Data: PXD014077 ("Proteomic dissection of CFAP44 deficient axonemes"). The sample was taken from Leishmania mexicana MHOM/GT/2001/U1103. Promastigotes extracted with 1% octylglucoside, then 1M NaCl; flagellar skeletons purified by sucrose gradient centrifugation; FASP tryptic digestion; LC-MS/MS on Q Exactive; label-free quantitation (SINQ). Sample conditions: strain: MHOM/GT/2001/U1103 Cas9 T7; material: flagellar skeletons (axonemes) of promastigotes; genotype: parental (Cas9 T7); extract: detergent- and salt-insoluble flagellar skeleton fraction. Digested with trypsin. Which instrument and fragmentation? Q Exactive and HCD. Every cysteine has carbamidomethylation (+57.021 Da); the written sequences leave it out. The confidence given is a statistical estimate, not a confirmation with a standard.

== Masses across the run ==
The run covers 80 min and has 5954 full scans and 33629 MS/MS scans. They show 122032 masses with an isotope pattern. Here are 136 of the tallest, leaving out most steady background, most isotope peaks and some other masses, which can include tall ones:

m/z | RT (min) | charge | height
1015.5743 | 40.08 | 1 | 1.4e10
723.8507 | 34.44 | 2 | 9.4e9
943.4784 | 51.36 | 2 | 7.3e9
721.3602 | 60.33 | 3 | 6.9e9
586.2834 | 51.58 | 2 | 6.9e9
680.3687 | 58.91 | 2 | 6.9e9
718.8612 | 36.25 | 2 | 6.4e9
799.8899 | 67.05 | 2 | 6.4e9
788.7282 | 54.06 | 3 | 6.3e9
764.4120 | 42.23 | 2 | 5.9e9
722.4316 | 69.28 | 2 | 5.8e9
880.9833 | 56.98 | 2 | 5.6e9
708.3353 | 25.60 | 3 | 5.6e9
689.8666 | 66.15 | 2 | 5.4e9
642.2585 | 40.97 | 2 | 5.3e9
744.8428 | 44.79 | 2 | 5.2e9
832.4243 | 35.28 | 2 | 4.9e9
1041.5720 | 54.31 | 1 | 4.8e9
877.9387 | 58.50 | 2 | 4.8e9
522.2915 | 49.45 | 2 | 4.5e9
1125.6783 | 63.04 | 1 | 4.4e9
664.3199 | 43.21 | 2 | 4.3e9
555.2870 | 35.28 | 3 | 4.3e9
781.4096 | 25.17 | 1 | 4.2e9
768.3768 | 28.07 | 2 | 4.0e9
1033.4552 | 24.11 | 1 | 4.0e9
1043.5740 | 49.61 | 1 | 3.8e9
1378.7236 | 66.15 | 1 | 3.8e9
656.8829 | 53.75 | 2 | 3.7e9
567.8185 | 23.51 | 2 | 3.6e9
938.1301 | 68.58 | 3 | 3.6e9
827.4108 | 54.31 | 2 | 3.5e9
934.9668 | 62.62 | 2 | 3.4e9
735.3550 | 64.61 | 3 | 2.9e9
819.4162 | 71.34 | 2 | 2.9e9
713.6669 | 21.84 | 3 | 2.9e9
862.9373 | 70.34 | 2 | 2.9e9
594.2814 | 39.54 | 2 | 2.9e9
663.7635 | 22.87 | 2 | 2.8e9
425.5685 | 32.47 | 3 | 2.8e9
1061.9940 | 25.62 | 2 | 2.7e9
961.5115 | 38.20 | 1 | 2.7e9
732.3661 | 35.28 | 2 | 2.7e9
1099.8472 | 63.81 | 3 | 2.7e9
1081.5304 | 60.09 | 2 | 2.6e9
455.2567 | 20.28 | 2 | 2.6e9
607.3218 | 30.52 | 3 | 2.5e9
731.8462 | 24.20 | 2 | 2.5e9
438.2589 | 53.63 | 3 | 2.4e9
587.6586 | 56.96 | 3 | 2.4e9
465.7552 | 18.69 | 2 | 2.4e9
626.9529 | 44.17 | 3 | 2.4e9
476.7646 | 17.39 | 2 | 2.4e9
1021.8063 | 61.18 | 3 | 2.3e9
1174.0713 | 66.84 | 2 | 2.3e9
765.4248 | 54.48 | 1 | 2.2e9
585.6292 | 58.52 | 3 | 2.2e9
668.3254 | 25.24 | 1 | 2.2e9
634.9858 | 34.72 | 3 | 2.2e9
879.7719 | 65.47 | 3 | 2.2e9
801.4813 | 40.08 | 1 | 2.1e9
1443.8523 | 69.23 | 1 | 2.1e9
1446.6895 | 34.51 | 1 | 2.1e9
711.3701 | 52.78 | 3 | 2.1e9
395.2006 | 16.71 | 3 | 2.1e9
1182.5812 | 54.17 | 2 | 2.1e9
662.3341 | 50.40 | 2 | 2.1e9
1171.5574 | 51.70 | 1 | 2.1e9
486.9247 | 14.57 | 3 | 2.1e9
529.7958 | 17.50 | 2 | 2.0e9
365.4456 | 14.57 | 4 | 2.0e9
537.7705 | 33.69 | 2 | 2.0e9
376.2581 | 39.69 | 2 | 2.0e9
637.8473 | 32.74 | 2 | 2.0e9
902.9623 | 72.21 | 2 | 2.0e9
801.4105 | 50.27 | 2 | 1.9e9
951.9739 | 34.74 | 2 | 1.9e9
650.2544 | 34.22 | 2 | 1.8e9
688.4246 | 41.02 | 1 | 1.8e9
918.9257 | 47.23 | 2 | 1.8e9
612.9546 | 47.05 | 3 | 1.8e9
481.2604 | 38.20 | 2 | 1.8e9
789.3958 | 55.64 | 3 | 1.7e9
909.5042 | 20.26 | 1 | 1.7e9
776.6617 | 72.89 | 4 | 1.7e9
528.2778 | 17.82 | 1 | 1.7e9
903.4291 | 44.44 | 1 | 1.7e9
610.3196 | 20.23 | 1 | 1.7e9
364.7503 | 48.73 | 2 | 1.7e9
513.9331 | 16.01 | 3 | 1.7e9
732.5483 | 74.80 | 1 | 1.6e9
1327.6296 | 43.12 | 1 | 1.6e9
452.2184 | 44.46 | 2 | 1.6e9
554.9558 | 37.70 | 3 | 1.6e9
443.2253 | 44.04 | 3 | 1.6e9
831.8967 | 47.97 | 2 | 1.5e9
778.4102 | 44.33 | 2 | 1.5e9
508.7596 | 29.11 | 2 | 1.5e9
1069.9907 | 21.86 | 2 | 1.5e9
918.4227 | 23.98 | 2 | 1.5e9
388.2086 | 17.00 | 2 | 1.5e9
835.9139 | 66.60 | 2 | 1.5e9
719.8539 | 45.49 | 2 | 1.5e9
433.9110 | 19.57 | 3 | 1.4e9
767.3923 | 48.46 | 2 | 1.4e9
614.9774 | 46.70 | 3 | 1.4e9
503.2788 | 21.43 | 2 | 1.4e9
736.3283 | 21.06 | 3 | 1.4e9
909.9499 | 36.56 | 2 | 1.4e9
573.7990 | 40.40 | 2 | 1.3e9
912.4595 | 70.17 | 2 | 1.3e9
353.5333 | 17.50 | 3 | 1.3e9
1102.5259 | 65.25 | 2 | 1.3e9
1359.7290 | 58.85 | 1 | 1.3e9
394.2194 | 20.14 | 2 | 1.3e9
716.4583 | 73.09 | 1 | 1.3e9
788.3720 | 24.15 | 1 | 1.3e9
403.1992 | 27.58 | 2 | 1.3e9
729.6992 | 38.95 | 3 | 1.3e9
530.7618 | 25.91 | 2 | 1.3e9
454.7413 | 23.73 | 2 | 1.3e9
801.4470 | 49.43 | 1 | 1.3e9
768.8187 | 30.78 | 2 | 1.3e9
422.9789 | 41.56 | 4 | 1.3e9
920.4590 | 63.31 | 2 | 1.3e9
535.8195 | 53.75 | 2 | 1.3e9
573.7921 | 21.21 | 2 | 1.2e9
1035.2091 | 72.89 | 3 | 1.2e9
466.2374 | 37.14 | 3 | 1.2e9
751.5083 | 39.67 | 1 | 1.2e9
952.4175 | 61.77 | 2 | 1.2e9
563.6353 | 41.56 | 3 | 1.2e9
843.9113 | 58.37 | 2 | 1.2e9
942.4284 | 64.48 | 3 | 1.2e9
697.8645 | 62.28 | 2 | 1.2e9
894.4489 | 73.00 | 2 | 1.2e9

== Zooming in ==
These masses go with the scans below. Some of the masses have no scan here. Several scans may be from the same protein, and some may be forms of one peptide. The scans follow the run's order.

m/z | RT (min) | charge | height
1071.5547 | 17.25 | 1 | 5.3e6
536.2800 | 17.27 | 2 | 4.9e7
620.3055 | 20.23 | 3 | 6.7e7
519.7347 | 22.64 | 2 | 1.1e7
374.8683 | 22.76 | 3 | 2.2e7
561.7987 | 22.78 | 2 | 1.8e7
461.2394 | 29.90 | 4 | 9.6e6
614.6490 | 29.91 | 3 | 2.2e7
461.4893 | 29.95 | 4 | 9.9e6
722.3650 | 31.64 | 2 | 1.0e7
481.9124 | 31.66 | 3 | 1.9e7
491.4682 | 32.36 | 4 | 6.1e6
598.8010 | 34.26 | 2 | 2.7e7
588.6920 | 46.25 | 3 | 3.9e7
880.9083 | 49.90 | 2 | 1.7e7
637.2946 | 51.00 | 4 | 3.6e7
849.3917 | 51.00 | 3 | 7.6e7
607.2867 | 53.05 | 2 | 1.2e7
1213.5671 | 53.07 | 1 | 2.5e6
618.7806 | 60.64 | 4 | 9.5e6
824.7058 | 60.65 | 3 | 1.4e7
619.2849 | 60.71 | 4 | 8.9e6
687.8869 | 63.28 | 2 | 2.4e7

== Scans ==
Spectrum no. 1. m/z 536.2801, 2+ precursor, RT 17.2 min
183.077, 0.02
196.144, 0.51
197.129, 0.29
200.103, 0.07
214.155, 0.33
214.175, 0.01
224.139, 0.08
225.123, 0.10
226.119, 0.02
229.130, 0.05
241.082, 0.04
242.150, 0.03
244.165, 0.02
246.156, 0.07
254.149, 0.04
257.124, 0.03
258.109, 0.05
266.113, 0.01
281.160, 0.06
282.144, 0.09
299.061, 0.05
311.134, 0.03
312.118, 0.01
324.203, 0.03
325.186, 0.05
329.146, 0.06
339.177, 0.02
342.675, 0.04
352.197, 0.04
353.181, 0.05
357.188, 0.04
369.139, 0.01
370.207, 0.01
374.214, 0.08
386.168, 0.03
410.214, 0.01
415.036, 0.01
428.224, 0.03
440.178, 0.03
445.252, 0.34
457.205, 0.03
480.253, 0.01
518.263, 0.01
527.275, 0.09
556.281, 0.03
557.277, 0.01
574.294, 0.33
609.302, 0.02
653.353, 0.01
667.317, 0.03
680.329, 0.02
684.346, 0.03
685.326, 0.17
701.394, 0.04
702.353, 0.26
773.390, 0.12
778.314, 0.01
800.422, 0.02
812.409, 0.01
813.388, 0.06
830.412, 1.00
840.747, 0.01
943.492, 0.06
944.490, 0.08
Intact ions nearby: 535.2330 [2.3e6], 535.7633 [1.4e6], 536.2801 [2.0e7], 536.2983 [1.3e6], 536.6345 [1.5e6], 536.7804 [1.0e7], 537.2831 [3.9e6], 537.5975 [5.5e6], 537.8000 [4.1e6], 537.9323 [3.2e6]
Potential peptides:
* QIGAQEAQAR - 0.99
Protein: PDZ domain-containing protein (LMXM_12_1120, E9AP12)
Ions assigned:
* 200.103 = int(AQ)
* 214.155 = a2
* 224.139 = b2-H2O
* 225.123 = b2-NH3
* 229.130 = y2-NH3
* 242.150 = b2
* 246.156 = y2
* 257.124 = int(GAQ)
* 258.109 = int(QE)
* 281.160 = b3-H2O
* 282.144 = b3-NH3
* 311.134 = int(AQE-H2O)
* 329.146 = int(AQE)
* 342.675 = y6-H2O++
* 352.197 = b4-H2O
* 353.181 = b4-NH3
* 357.188 = y3-NH3
* 370.207 = b4
* 374.214 = y3
* 386.168 = int(GAQE)
* 428.224 = y4-NH3
* 445.252 = y4
* 457.205 = int(QEAQ)
* 480.253 = b5-H2O
* 527.275 = parent-H2O++
* 556.281 = y5-H2O
* 574.294 = y5
* 609.302 = b6-H2O
* 680.329 = b7-H2O
* 684.346 = y6-H2O
* 685.326 = y6-NH3
* 702.353 = y6
* 773.390 = y7
* 813.388 = y8-NH3
* 830.412 = y8
* 943.492 = y9

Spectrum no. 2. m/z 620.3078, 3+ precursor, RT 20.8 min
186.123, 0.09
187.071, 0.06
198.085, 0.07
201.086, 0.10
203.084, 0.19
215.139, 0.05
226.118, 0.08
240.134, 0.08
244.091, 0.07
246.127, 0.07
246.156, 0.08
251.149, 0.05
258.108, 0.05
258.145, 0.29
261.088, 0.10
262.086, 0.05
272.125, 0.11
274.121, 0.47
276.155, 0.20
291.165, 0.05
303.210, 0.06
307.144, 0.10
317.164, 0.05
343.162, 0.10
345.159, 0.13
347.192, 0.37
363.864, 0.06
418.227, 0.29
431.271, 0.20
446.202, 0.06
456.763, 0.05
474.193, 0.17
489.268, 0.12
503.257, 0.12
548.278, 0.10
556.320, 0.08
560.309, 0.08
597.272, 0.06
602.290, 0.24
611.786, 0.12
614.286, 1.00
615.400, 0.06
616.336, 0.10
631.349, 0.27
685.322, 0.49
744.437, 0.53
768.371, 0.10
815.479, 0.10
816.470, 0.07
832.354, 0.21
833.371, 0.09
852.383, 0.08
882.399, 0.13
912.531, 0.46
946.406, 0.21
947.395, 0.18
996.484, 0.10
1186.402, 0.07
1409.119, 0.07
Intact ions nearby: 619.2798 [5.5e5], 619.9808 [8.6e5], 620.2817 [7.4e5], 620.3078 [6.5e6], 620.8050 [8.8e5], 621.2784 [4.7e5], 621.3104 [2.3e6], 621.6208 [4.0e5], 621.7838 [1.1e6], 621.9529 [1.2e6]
Potential peptides:
* RDLNDAM[Oxidation]N[Deamidated]PALAEQRK - 0.90
Protein: PDZ domain-containing protein (LMXM_12_1120, E9AP12)
Ions assigned:
* 187.071 = int(DA)
* 201.086 = int(AE)
* 258.108 = int(EQ)
* 303.210 = y2
* 343.162 = b6++
* 431.271 = y3
* 456.763 = y8++
* 474.193 = b8++
* 560.309 = y4
* 597.272 = b5-NH3
* 614.286 = b5
* 631.349 = y5
* 685.322 = b6
* 744.437 = y6
* 815.479 = y7
* 832.354 = b7
* 912.531 = y8
* 947.395 = b8

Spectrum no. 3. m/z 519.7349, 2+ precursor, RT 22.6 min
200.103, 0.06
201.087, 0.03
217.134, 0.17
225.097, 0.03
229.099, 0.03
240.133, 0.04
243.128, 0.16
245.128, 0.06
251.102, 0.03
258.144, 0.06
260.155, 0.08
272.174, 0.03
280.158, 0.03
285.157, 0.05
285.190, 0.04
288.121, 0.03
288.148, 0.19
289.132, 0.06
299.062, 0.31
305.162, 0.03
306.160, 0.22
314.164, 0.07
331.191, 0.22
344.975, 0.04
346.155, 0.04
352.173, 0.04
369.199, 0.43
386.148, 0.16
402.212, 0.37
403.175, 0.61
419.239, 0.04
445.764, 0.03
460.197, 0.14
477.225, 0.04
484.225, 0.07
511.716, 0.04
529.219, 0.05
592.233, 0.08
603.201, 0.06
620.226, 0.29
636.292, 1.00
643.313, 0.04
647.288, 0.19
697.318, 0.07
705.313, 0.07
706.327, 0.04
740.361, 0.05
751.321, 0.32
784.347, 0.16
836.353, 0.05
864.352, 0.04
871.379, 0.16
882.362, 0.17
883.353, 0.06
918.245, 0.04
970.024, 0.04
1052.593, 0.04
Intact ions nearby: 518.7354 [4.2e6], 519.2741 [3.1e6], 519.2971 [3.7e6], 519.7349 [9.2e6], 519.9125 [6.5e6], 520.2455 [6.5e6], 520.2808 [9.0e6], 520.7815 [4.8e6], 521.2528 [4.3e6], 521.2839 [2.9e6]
Potential peptides:
* RMN[Deamidated]GCPFR - 0.99
Protein: PDZ domain-containing protein (LMXM_12_1120, E9AP12)
Ions assigned:
* 217.134 = int(PF-CO)
* 245.128 = int(PF)
* 260.155 = a2
* 288.148 = b2
* 305.162 = y2-NH3
* 386.148 = b3-NH3
* 402.212 = y3-NH3
* 403.175 = b3
* 419.239 = y3
* 460.197 = b4
* 592.233 = a5
* 603.201 = b5-NH3
* 620.226 = b5
* 636.292 = y5
* 751.321 = y6
* 836.353 = a7
* 864.352 = b7
* 882.362 = y7

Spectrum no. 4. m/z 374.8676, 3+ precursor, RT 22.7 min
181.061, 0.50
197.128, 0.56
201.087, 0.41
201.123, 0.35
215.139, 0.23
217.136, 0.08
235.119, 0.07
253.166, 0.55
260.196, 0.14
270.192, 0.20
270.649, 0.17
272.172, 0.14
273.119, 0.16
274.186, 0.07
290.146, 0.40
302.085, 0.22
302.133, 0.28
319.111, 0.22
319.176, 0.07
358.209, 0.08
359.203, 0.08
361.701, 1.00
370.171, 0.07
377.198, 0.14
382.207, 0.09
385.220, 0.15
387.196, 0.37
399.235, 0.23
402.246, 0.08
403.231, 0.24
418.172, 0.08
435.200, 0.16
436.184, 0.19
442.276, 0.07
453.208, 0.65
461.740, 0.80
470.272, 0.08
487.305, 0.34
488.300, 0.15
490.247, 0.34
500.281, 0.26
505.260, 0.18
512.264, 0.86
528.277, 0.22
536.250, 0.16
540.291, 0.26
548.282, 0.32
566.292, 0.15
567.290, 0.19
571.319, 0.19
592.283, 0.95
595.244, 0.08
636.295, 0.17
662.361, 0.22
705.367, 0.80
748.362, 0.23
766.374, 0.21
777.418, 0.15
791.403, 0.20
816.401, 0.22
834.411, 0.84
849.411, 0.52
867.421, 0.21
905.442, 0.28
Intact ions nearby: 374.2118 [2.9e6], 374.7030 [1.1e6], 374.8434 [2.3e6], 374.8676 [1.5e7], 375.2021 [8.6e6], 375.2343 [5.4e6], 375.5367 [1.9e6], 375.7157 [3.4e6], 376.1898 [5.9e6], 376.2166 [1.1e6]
Potential peptides:
* VTAEIRYDR - 0.98
Protein: PDZ domain-containing protein (LMXM_12_1120, E9AP12)
Ions assigned:
* 201.087 = int(AE)
* 201.123 = b2
* 270.192 = int(IR)
* 273.119 = y2-NH3
* 290.146 = y2
* 302.133 = int(TAE)
* 361.701 = y5++
* 399.235 = int(EIR)
* 435.200 = y3-H2O
* 436.184 = y3-NH3
* 453.208 = y3
* 461.740 = y7++
* 470.272 = int(AEIR)
* 512.264 = y8++
* 548.282 = int(IRYD)
* 592.283 = y4-NH3
* 705.367 = y5-NH3
* 834.411 = y6-NH3
* 905.442 = y7-NH3

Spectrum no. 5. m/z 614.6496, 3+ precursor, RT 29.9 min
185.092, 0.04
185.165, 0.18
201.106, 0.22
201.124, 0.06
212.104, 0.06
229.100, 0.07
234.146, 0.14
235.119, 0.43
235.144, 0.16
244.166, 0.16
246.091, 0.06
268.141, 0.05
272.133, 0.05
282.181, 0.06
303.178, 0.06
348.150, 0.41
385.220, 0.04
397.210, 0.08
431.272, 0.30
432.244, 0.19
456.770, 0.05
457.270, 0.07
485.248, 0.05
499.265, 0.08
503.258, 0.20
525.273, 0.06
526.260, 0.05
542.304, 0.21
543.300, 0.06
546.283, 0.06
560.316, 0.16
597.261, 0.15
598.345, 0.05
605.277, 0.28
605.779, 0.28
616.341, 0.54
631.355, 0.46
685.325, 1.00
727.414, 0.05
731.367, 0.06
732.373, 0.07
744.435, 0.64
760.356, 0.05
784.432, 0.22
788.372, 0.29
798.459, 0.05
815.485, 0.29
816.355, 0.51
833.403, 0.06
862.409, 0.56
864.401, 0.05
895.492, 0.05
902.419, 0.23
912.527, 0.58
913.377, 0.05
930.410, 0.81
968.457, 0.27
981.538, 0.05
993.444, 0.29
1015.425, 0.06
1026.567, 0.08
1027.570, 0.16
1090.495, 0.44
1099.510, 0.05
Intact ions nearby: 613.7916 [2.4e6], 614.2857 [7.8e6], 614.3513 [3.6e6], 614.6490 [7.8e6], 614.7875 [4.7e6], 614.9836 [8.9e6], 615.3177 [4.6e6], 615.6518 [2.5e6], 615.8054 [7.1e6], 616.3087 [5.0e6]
Against scan 2, the neutral mass is about 16.97 Da lighter. The peaks in common include that scan's b6, y3, y4, y5, y6, y7, y8 and y8++. Moved by the same mass: that scan's b8 to 930.410.
Potential peptides:
* RDLNDAMNPALAEQRK - 0.99
Protein: PDZ domain-containing protein (LMXM_12_1120, E9AP12)
Ions assigned:
* 212.104 = int(NP)
* 246.091 = int(MN)
* 272.133 = b2
* 282.181 = int(PAL)
* 385.220 = b3
* 431.272 = y3
* 456.770 = y8++
* 485.248 = int(AEQR)
* 499.265 = b4
* 542.304 = y4-H2O
* 560.316 = y4
* 597.261 = b5-NH3
* 631.355 = y5
* 685.325 = b6
* 727.414 = y6-NH3
* 744.435 = y6
* 788.372 = a7
* 798.459 = y7-NH3
* 815.485 = y7
* 816.355 = b7
* 895.492 = y8-NH3
* 902.419 = a8
* 912.527 = y8
* 913.377 = b8-NH3
* 930.410 = b8
* 1026.567 = y9
Further peaks fit a co-eluting peptide: HPMMDELAQR, charge 2, m/z 614.29; its peaks: b2 235.119, y2 303.178, y5 616.341, y6 731.367, y7 862.409, y8 993.444, y9 1090.495

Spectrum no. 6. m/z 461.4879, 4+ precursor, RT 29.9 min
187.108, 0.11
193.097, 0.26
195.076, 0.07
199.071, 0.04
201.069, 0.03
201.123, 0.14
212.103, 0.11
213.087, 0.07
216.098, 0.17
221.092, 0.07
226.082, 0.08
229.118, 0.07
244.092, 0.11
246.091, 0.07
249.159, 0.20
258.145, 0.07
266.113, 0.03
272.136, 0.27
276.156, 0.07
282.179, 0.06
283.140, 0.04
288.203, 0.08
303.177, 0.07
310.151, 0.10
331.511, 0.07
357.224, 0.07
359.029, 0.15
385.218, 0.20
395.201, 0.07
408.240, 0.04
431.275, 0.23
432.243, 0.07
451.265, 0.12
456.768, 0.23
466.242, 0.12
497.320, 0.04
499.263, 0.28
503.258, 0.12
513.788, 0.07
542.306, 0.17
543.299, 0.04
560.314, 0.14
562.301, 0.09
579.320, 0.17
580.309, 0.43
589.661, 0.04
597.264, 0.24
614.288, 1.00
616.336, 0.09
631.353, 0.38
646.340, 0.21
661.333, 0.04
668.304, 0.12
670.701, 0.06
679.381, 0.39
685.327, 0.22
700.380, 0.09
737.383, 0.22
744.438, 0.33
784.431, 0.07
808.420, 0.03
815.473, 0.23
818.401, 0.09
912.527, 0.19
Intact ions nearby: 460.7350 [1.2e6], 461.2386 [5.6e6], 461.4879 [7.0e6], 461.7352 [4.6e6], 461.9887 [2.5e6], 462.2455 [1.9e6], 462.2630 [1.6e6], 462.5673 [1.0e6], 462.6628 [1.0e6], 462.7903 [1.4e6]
Potential peptides:
* RDLNDAMNPALAEQRK via the M+1 peak - 0.99
Protein: PDZ domain-containing protein (LMXM_12_1120, E9AP12)
Ions assigned:
* 201.123 = int(DL-CO)
* 212.103 = int(NP)
* 229.118 = int(DL)
* 246.091 = int(MN)
* 272.136 = b2
* 282.179 = int(PAL)
* 283.140 = int(NPA)
* 357.224 = a3
* 385.218 = b3
* 408.240 = y7++
* 431.275 = y3
* 456.768 = y8++
* 499.263 = b4
* 513.788 = y9++
* 542.306 = y4-H2O
* 560.314 = y4
* 597.264 = b5-NH3
* 614.288 = b5
* 631.353 = y5
* 668.304 = b6-NH3
* 685.327 = b6
* 744.438 = y6
* 815.473 = y7
* 912.527 = y8

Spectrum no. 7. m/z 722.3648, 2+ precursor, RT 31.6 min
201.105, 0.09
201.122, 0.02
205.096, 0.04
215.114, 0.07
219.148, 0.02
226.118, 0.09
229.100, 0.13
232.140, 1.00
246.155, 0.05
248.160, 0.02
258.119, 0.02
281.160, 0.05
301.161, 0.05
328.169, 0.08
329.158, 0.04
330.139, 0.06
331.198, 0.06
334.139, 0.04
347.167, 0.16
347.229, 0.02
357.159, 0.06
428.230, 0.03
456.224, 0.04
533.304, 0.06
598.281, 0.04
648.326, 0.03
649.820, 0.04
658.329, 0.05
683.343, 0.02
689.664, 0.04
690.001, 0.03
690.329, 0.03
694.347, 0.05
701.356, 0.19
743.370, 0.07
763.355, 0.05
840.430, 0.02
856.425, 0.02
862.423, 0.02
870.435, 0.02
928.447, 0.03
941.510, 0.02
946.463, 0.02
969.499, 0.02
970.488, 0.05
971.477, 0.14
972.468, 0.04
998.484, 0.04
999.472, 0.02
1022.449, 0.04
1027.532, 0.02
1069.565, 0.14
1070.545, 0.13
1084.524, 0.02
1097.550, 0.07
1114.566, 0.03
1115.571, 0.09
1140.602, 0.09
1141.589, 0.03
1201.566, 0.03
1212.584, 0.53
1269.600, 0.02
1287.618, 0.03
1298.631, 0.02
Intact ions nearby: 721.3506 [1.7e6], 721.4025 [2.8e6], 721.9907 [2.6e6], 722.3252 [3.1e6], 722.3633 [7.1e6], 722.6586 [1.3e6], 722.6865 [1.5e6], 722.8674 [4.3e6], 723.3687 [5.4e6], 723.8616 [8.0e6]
Potential peptides:
* GAPMVMRPSAVN[Deamidated]GR - 0.99
Protein: PDZ domain-containing protein (LMXM_12_1120, E9AP12)
Ions assigned:
* 201.105 = int(PM-CO)
* 215.114 = y2-NH3
* 226.118 = b3
* 229.100 = int(PM)
* 232.140 = y2
* 328.169 = int(PMV)
* 329.158 = y3-H2O
* 330.139 = y3-NH3
* 347.167 = y3
* 357.159 = b4
* 428.230 = a5
* 456.224 = b5
* 598.281 = b12-NH3++
* 649.820 = y12-NH3++
* 658.329 = y12++
* 683.343 = y7-H2O
* 701.356 = y7
* 743.370 = b7
* 840.430 = b8
* 970.488 = y9-H2O
* 971.477 = y9-NH3
* 998.484 = b10
* 1069.565 = y10-H2O
* 1070.545 = y10-NH3
* 1097.550 = b11
* 1201.566 = y11-NH3
* 1212.584 = b12
* 1269.600 = b13
* 1298.631 = y12-NH3

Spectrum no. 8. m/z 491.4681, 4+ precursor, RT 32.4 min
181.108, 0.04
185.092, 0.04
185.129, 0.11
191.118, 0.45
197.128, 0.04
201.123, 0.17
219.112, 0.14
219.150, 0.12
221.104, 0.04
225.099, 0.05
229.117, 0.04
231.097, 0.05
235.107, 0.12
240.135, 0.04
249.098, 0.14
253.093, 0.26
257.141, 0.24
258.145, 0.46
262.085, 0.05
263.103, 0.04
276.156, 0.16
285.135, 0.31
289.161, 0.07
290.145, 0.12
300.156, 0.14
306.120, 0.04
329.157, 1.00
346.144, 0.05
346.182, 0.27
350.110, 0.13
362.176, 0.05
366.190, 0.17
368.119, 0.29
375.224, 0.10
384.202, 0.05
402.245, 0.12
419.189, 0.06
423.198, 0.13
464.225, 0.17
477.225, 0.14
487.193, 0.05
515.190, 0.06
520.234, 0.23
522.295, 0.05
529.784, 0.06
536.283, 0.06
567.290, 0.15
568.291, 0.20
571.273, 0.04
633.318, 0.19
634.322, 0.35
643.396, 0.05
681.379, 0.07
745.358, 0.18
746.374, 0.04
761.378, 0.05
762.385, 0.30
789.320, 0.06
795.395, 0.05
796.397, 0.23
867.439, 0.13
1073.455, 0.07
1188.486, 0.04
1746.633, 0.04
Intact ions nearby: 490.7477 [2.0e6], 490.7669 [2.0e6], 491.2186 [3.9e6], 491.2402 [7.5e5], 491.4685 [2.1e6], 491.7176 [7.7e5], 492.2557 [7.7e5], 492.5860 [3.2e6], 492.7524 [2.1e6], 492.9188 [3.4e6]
Potential peptides:
* HDDFHRCVEEDFVEK via the M+1 peak - 0.90
Protein: PDZ domain-containing protein (LMXM_12_1120, E9AP12)
Ions assigned:
* 225.099 = a2
* 249.098 = b4-H2O++
* 253.093 = b2
* 258.145 = y2-H2O
* 276.156 = y2
* 350.110 = b3-H2O
* 368.119 = b3
* 375.224 = y3
* 487.193 = a4
* 515.190 = b4
* 522.295 = y4

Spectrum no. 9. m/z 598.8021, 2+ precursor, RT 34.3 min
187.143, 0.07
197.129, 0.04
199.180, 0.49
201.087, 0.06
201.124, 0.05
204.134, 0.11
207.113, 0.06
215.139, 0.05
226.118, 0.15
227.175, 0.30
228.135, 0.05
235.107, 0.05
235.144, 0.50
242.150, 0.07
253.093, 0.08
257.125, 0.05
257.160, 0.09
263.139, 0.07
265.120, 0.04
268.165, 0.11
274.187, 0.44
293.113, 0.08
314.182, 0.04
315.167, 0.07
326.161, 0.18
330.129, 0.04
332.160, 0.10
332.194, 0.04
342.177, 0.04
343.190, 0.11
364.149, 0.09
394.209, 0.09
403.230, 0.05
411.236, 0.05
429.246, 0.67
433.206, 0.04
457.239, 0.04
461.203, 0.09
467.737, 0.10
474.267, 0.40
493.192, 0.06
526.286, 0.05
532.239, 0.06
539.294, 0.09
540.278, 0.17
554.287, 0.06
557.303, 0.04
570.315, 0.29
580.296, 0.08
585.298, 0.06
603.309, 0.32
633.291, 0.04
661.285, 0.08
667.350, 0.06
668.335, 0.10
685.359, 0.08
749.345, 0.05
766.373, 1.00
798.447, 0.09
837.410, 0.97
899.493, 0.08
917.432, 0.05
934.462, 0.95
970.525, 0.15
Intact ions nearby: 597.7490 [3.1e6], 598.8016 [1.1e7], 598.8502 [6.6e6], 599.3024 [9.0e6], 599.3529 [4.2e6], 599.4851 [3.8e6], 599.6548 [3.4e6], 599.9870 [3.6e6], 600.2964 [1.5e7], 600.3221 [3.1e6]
Potential peptides:
* VYPAYEAEVR - 0.99
Protein: PDZ domain-containing protein (LMXM_12_1120, E9AP12)
Ions assigned:
* 201.087 = int(EA)
* 207.113 = int(AY-CO)
* 235.107 = int(AY)
* 235.144 = a2
* 257.160 = y2-NH3
* 263.139 = b2
* 265.120 = int(YE-CO)
* 274.187 = y2
* 293.113 = int(YE)
* 330.129 = int(EAE)
* 332.160 = int(YPA)
* 332.194 = a3
* 342.177 = b3-H2O
* 364.149 = int(AYE)
* 403.230 = y3
* 457.239 = y4-NH3
* 461.203 = int(PAYE)
* 467.737 = y8++
* 474.267 = y4
* 493.192 = int(YEAE)
* 532.239 = int(PAYEA)
* 585.298 = y5-H2O
* 603.309 = y5
* 661.285 = int(PAYEAE)
* 749.345 = y6-NH3
* 766.373 = y6
* 837.410 = y7
* 917.432 = y8-NH3
* 934.462 = y8

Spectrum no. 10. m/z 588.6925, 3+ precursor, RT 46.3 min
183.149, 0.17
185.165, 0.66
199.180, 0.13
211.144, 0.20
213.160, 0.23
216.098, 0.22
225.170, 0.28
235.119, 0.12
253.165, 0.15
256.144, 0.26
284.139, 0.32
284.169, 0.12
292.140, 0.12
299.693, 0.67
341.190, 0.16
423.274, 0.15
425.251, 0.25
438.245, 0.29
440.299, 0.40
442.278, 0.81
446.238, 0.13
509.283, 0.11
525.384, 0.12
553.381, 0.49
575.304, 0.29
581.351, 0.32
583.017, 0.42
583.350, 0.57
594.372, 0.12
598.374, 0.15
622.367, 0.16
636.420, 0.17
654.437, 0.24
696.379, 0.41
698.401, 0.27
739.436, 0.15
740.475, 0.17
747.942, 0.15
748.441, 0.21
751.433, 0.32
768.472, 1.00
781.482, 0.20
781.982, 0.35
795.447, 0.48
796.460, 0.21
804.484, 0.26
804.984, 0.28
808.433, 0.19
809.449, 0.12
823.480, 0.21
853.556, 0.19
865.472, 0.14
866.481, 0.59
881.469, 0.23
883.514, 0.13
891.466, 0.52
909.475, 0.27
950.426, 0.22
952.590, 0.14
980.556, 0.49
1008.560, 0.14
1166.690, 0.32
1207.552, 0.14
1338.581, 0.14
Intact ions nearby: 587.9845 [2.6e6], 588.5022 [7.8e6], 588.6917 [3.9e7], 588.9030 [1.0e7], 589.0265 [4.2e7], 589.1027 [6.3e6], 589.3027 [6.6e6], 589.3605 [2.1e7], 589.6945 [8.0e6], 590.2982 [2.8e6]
Potential peptides:
* RLVAITNIAVDRPGLR - 0.99
Protein: PDZ domain-containing protein (LMXM_12_1120, E9AP12)
Ions assigned:
* 185.165 = int(LV-CO)
* 213.160 = int(LV)
* 216.098 = int(TN)
* 253.165 = b2-NH3
* 299.693 = y5++
* 423.274 = b4-NH3
* 425.251 = y4-NH3
* 440.299 = b4
* 442.278 = y4
* 525.384 = a5
* 553.381 = b5
* 581.351 = y5-NH3
* 583.017 = parent-NH3+++
* 583.350 = parent-NH3+++ isotope
* 598.374 = y5
* 636.420 = b6-H2O
* 654.437 = b6
* 696.379 = y6-NH3
* 698.401 = y13++
* 739.436 = y14-NH3++
* 740.475 = a7
* 747.942 = y14++
* 748.441 = y14++ isotope
* 768.472 = b7
* 795.447 = y7-NH3
* 804.484 = y15++
* 804.984 = y15++ isotope
* 866.481 = y8-NH3
* 883.514 = y8
* 952.590 = b9
* 1166.690 = b11

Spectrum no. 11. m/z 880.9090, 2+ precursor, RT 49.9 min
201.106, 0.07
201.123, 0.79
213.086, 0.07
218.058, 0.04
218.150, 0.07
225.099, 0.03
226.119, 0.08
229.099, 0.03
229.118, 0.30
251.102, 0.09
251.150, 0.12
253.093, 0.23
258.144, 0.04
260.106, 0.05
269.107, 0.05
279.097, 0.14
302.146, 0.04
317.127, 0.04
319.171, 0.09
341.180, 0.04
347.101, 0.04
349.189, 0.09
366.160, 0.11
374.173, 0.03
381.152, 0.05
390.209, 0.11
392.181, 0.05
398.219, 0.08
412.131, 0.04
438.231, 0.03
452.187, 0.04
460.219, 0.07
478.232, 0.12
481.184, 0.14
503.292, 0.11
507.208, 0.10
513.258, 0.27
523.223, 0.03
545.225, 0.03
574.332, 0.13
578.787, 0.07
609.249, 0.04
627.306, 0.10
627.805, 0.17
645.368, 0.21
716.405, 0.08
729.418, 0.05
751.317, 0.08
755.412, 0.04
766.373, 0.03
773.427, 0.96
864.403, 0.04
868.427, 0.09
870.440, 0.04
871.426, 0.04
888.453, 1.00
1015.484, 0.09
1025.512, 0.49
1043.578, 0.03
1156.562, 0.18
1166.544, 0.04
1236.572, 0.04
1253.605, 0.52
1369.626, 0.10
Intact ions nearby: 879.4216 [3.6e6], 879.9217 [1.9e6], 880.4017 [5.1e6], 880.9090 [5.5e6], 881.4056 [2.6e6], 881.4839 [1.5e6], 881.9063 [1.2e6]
Potential peptides:
* DLYDPMHDGAAALAGSR via the M+1 peak - 0.99
Protein: PDZ domain-containing protein (LMXM_12_1120, E9AP12)
Ions assigned:
* 201.106 = int(PM-CO)
* 201.123 = a2
* 213.086 = int(DP)
* 225.099 = int(HD-CO)
* 229.099 = int(PM)
* 229.118 = b2
* 251.102 = int(YD-CO)
* 253.093 = int(HD)
* 269.107 = int(MH)
* 279.097 = int(YD)
* 302.146 = y3-NH3
* 319.171 = y3
* 366.160 = int(PMH)
* 374.173 = b3-H2O
* 381.152 = int(HDGA)
* 390.209 = y4
* 392.181 = b3
* 481.184 = int(DPMH)
* 503.292 = y5
* 507.208 = b4
* 513.258 = y11++
* 574.332 = y6
* 609.249 = int(PMHDGA)
* 627.306 = y13++
* 627.805 = y13++ isotope
* 645.368 = y7
* 716.405 = y8
* 755.412 = y9-H2O
* 773.427 = y9
* 870.440 = y10-H2O
* 871.426 = y10-NH3
* 888.453 = y10
* 1025.512 = y11
* 1156.562 = y12
* 1236.572 = y13-NH3
* 1253.605 = y13

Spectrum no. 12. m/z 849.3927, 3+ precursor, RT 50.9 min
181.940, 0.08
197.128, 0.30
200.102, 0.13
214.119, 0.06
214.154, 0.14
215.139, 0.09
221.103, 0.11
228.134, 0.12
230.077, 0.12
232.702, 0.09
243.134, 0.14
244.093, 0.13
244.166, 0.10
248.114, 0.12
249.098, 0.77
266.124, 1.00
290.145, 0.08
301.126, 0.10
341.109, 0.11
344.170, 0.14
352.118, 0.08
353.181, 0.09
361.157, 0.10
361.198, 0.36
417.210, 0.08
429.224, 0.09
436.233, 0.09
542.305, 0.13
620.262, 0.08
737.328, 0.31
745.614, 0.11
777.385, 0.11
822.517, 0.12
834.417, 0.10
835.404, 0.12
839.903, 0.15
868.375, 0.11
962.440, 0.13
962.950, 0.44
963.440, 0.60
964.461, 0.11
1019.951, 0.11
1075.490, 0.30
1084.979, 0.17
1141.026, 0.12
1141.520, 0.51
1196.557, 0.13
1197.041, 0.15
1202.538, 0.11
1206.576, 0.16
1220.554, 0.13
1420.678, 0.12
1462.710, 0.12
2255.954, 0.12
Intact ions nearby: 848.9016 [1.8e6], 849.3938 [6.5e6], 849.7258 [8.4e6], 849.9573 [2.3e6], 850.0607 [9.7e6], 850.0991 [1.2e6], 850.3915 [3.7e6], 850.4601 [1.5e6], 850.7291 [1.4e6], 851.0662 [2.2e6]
Potential peptides:
* HQLEDNMAQLEQEEEYLRDR - 0.90
Protein: PDZ domain-containing protein (LMXM_12_1120, E9AP12)
Ions assigned:
* 200.102 = int(AQ)
* 215.139 = int(LE-CO)
* 230.077 = int(DN)
* 243.134 = int(LE)
* 248.114 = b2-H2O
* 249.098 = b2-NH3
* 266.124 = b2
* 290.145 = y2
* 353.181 = y5-NH3++
* 361.198 = b3-H2O
* 417.210 = y6-H2O++
* 429.224 = y3-NH3
* 542.305 = y4-NH3
* 737.328 = b6
* 834.417 = y6-NH3
* 839.903 = y13++
* 868.375 = b7
* 962.440 = y15++
* 963.440 = y7-NH3
* 1019.951 = y16++
* 1075.490 = y17-H2O++
* 1141.026 = y18++
* 1196.557 = y19-NH3++
* 1220.554 = y9-NH3

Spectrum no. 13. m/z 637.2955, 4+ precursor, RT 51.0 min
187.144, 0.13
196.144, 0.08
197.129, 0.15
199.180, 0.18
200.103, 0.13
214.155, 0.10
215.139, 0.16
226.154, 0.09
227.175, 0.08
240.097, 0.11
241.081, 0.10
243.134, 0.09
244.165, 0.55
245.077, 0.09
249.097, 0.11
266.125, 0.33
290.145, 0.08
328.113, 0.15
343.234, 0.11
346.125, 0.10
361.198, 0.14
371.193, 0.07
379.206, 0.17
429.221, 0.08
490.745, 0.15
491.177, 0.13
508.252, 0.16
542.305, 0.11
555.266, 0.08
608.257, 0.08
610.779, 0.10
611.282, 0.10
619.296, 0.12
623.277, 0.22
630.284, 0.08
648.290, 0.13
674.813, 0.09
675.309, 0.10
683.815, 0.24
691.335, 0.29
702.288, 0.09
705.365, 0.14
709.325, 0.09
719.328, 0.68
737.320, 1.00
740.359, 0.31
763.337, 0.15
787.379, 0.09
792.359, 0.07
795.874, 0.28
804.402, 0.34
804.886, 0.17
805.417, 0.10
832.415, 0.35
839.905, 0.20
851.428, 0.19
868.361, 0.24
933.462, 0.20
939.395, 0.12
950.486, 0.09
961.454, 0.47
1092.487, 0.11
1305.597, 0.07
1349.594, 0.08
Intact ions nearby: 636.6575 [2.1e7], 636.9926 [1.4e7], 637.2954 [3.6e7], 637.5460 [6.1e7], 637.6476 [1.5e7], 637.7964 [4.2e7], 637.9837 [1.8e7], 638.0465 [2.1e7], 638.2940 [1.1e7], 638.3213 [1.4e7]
The same neutral mass as scan 12, at another charge and at about the same time. The peaks in common include scan 12's b2, b6, b7, y2 and y13++.
Potential peptides:
* HQLEDNMAQLEQEEEYLRDR - 0.99
Protein: PDZ domain-containing protein (LMXM_12_1120, E9AP12)
Ions assigned:
* 200.103 = int(AQ)
* 215.139 = int(LE-CO)
* 243.134 = int(LE)
* 245.077 = int(ED)
* 249.097 = b2-NH3
* 266.125 = b2
* 290.145 = y2
* 361.198 = b3-H2O
* 371.193 = int(QLE)
* 379.206 = b3
* 429.221 = y3-NH3
* 490.745 = y7++
* 508.252 = b4
* 542.305 = y4-NH3
* 555.266 = y8++
* 610.779 = y9-NH3++
* 611.282 = y9-NH3++ isotope
* 619.296 = y9++
* 623.277 = b5
* 674.813 = y10-H2O++
* 675.309 = y10-NH3++
* 683.815 = y10++
* 705.365 = y5-NH3
* 709.325 = a6
* 719.328 = b12++
* 737.320 = b6
* 740.359 = y11++
* 795.874 = y12-NH3++
* 839.905 = y13++
* 851.428 = y6
* 868.361 = b7
* 939.395 = b8
* 1092.487 = y8-NH3
* 1349.594 = y10-NH3

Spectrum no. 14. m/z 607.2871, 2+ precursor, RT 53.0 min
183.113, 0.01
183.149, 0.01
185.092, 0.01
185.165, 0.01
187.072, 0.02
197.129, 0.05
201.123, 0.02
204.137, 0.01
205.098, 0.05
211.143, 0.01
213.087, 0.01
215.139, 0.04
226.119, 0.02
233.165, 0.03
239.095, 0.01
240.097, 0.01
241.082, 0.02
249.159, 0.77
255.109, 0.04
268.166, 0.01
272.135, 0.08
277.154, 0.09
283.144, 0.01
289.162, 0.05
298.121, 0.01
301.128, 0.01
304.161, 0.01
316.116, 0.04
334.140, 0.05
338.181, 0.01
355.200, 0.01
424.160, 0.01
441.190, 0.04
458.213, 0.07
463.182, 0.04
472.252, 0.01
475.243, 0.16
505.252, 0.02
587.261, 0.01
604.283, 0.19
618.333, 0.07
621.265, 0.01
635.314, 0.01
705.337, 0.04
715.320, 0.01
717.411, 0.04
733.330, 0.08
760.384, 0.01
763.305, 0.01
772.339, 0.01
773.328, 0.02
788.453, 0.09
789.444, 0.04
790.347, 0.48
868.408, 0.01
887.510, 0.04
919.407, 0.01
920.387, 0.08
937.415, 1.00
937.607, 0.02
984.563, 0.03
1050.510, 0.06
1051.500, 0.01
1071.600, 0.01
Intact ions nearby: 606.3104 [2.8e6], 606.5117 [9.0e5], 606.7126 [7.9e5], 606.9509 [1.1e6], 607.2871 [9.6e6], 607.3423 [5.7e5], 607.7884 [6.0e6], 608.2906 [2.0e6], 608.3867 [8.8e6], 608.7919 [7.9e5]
Potential peptides:
* YIFGEEWNR - 0.99
Protein: PDZ domain-containing protein (LMXM_12_1120, E9AP12)
Ions assigned:
* 187.072 = int(GE)
* 205.098 = int(FG)
* 249.159 = a2
* 272.135 = y2-NH3
* 277.154 = b2
* 289.162 = y2
* 301.128 = int(WN)
* 316.116 = int(GEE)
* 334.140 = int(FGE)
* 458.213 = y3-NH3
* 463.182 = int(FGEE)
* 475.243 = y3
* 587.261 = y4-NH3
* 604.283 = y4
* 715.320 = y5-H2O
* 733.330 = y5
* 772.339 = y6-H2O
* 773.328 = y6-NH3
* 790.347 = y6
* 919.407 = y7-H2O
* 920.387 = y7-NH3
* 937.415 = y7

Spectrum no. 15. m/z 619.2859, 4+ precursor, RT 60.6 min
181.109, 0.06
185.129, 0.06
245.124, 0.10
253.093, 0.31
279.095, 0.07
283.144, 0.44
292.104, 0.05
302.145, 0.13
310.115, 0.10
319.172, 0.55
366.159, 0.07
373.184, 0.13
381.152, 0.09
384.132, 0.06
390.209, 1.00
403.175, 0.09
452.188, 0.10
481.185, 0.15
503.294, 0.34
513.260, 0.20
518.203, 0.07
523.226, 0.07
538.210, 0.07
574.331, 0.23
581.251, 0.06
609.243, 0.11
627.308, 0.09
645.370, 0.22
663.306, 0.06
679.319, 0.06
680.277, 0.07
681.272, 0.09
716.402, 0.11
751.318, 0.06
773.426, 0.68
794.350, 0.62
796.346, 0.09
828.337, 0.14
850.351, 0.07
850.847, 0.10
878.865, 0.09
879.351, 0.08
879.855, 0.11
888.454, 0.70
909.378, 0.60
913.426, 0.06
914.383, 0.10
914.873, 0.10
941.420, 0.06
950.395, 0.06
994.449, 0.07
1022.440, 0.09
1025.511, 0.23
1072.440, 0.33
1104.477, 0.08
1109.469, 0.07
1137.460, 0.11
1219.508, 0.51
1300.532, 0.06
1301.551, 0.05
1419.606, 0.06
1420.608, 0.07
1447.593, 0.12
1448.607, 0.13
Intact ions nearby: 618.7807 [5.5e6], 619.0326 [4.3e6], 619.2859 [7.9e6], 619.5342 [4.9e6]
Potential peptides:
* FYDMRDLYDPMHDGAAALAGSR via the M+2 peak - 0.99
Protein: PDZ domain-containing protein (LMXM_12_1120, E9AP12)
Ions assigned:
* 185.129 = int(AL)
* 245.124 = y2-NH3
* 253.093 = int(HD)
* 279.095 = int(YD)
* 283.144 = a2
* 302.145 = y3-NH3
* 310.115 = int(HDG)
* 319.172 = y3
* 366.159 = int(PMH)
* 373.184 = y4-NH3
* 381.152 = int(HDGA)
* 384.132 = int(MHD)
* 390.209 = y4
* 403.175 = int(DMR)
* 481.185 = int(DPMH)
* 503.294 = y5
* 513.260 = y11++
* 518.203 = int(DMRD)
* 538.210 = int(PMHDG)
* 574.331 = y6
* 609.243 = int(PMHDGA)
* 627.308 = y13++
* 645.370 = y7
* 716.402 = y8
* 773.426 = y9
* 828.337 = b6
* 850.351 = b13++
* 850.847 = b13++ isotope
* 878.865 = b14++
* 888.454 = y10
* 913.426 = a7
* 914.383 = b15++
* 941.420 = b7
* 1025.511 = y11
* 1104.477 = b8
* 1219.508 = b9
* 1419.606 = a11
* 1420.608 = a11 isotope
* 1447.593 = b11
* 1448.607 = b11 isotope

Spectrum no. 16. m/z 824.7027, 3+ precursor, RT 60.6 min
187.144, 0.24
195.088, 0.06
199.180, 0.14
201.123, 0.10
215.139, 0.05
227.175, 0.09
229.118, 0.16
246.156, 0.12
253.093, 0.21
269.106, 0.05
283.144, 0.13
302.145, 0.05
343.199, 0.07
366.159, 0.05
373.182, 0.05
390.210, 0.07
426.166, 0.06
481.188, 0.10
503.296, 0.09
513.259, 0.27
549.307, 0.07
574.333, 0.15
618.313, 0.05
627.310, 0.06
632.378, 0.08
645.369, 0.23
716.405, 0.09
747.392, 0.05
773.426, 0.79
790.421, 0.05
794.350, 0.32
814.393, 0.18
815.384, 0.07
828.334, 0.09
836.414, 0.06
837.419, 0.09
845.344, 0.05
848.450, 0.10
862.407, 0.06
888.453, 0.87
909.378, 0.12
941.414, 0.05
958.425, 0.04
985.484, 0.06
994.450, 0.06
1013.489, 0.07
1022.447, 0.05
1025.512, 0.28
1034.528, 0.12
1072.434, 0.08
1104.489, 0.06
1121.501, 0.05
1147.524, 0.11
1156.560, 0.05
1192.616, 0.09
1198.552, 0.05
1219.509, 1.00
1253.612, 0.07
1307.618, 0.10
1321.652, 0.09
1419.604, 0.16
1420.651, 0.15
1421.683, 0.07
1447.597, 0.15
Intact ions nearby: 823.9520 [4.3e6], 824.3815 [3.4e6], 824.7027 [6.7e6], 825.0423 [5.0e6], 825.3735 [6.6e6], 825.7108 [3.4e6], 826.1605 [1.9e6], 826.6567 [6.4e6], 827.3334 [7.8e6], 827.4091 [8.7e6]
Potential peptides:
* FYDMRDLYDPMHDGAAALAGSR - 0.90
Protein: PDZ domain-containing protein (LMXM_12_1120, E9AP12)
Ions assigned:
* 201.123 = int(DL-CO)
* 229.118 = int(DL)
* 253.093 = int(HD)
* 269.106 = int(MH)
* 283.144 = a2
* 302.145 = y3-NH3
* 366.159 = int(PMH)
* 373.182 = y4-NH3
* 390.210 = y4
* 426.166 = b3
* 481.188 = int(DPMH)
* 503.296 = y5
* 513.259 = y11++
* 574.333 = y6
* 627.310 = y13++
* 645.369 = y7
* 716.405 = y8
* 773.426 = y9
* 828.334 = b6
* 888.453 = y10
* 941.414 = b7
* 1025.512 = y11
* 1104.489 = b8
* 1156.560 = y12
* 1219.509 = b9
* 1253.612 = y13
* 1419.604 = a11
* 1447.597 = b11

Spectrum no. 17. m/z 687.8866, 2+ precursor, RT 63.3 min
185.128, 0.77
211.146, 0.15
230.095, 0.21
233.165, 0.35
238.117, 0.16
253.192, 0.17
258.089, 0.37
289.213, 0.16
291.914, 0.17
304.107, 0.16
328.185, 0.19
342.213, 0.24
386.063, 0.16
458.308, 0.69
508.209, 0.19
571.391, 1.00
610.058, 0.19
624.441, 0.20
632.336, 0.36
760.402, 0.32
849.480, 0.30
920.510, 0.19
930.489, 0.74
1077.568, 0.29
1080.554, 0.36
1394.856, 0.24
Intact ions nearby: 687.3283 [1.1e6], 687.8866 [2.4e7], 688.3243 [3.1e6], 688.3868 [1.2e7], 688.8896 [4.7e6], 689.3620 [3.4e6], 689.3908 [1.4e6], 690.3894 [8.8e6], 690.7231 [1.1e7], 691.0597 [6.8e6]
Potential peptides:
* LALFGLQASEAVR - 0.90
Protein: PDZ domain-containing protein (LMXM_12_1120, E9AP12)
Ions assigned:
* 185.128 = b2
* 632.336 = y6
* 760.402 = y7
* 1077.568 = y10

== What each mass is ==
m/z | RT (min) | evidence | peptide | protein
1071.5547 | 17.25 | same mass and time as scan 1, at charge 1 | QIGAQEAQAR | PDZ domain-containing protein (E9AP12)
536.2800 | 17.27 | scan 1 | QIGAQEAQAR | PDZ domain-containing protein (E9AP12)
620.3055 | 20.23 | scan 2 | RDLNDAM[Oxidation]N[Deamidated]PALAEQRK | PDZ domain-containing protein (E9AP12)
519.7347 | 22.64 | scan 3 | RMN[Deamidated]GCPFR | PDZ domain-containing protein (E9AP12)
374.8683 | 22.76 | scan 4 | VTAEIRYDR | PDZ domain-containing protein (E9AP12)
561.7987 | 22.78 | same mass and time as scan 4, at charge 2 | VTAEIRYDR | PDZ domain-containing protein (E9AP12)
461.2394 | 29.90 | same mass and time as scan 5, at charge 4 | RDLNDAMNPALAEQRK | PDZ domain-containing protein (E9AP12)
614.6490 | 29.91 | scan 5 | RDLNDAMNPALAEQRK | PDZ domain-containing protein (E9AP12)
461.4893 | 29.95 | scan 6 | RDLNDAMNPALAEQRK via the M+1 peak | PDZ domain-containing protein (E9AP12)
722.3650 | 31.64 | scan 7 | GAPMVMRPSAVN[Deamidated]GR | PDZ domain-containing protein (E9AP12)
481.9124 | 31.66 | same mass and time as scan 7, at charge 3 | GAPMVMRPSAVN[Deamidated]GR | PDZ domain-containing protein (E9AP12)
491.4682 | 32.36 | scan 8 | HDDFHRCVEEDFVEK via the M+1 peak | PDZ domain-containing protein (E9AP12)
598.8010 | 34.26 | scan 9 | VYPAYEAEVR | PDZ domain-containing protein (E9AP12)
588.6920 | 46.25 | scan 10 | RLVAITNIAVDRPGLR | PDZ domain-containing protein (E9AP12)
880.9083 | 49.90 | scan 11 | DLYDPMHDGAAALAGSR via the M+1 peak | PDZ domain-containing protein (E9AP12)
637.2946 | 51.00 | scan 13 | HQLEDNMAQLEQEEEYLRDR | PDZ domain-containing protein (E9AP12)
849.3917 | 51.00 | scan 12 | HQLEDNMAQLEQEEEYLRDR | PDZ domain-containing protein (E9AP12)
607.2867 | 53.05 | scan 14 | YIFGEEWNR | PDZ domain-containing protein (E9AP12)
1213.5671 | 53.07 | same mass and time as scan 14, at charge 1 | YIFGEEWNR | PDZ domain-containing protein (E9AP12)
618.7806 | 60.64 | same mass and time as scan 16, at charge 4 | FYDMRDLYDPMHDGAAALAGSR | PDZ domain-containing protein (E9AP12)
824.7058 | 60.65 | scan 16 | FYDMRDLYDPMHDGAAALAGSR | PDZ domain-containing protein (E9AP12)
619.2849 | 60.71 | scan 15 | FYDMRDLYDPMHDGAAALAGSR via the M+2 peak | PDZ domain-containing protein (E9AP12)
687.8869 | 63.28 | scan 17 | LALFGLQASEAVR | PDZ domain-containing protein (E9AP12)

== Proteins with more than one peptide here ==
- Scans 1, 2, 3, 4, 5, 6, 7, 8, 9, 10, 11, 12, 13, 14, 15, 16 and 17: 13 peptides of PDZ domain-containing protein (LMXM_12_1120, E9AP12). These scans cover residues 619-637, 653-677, 688-695, 700-735, 784-798, 809-828, 889-901 and 904-929 of its 1283 residues.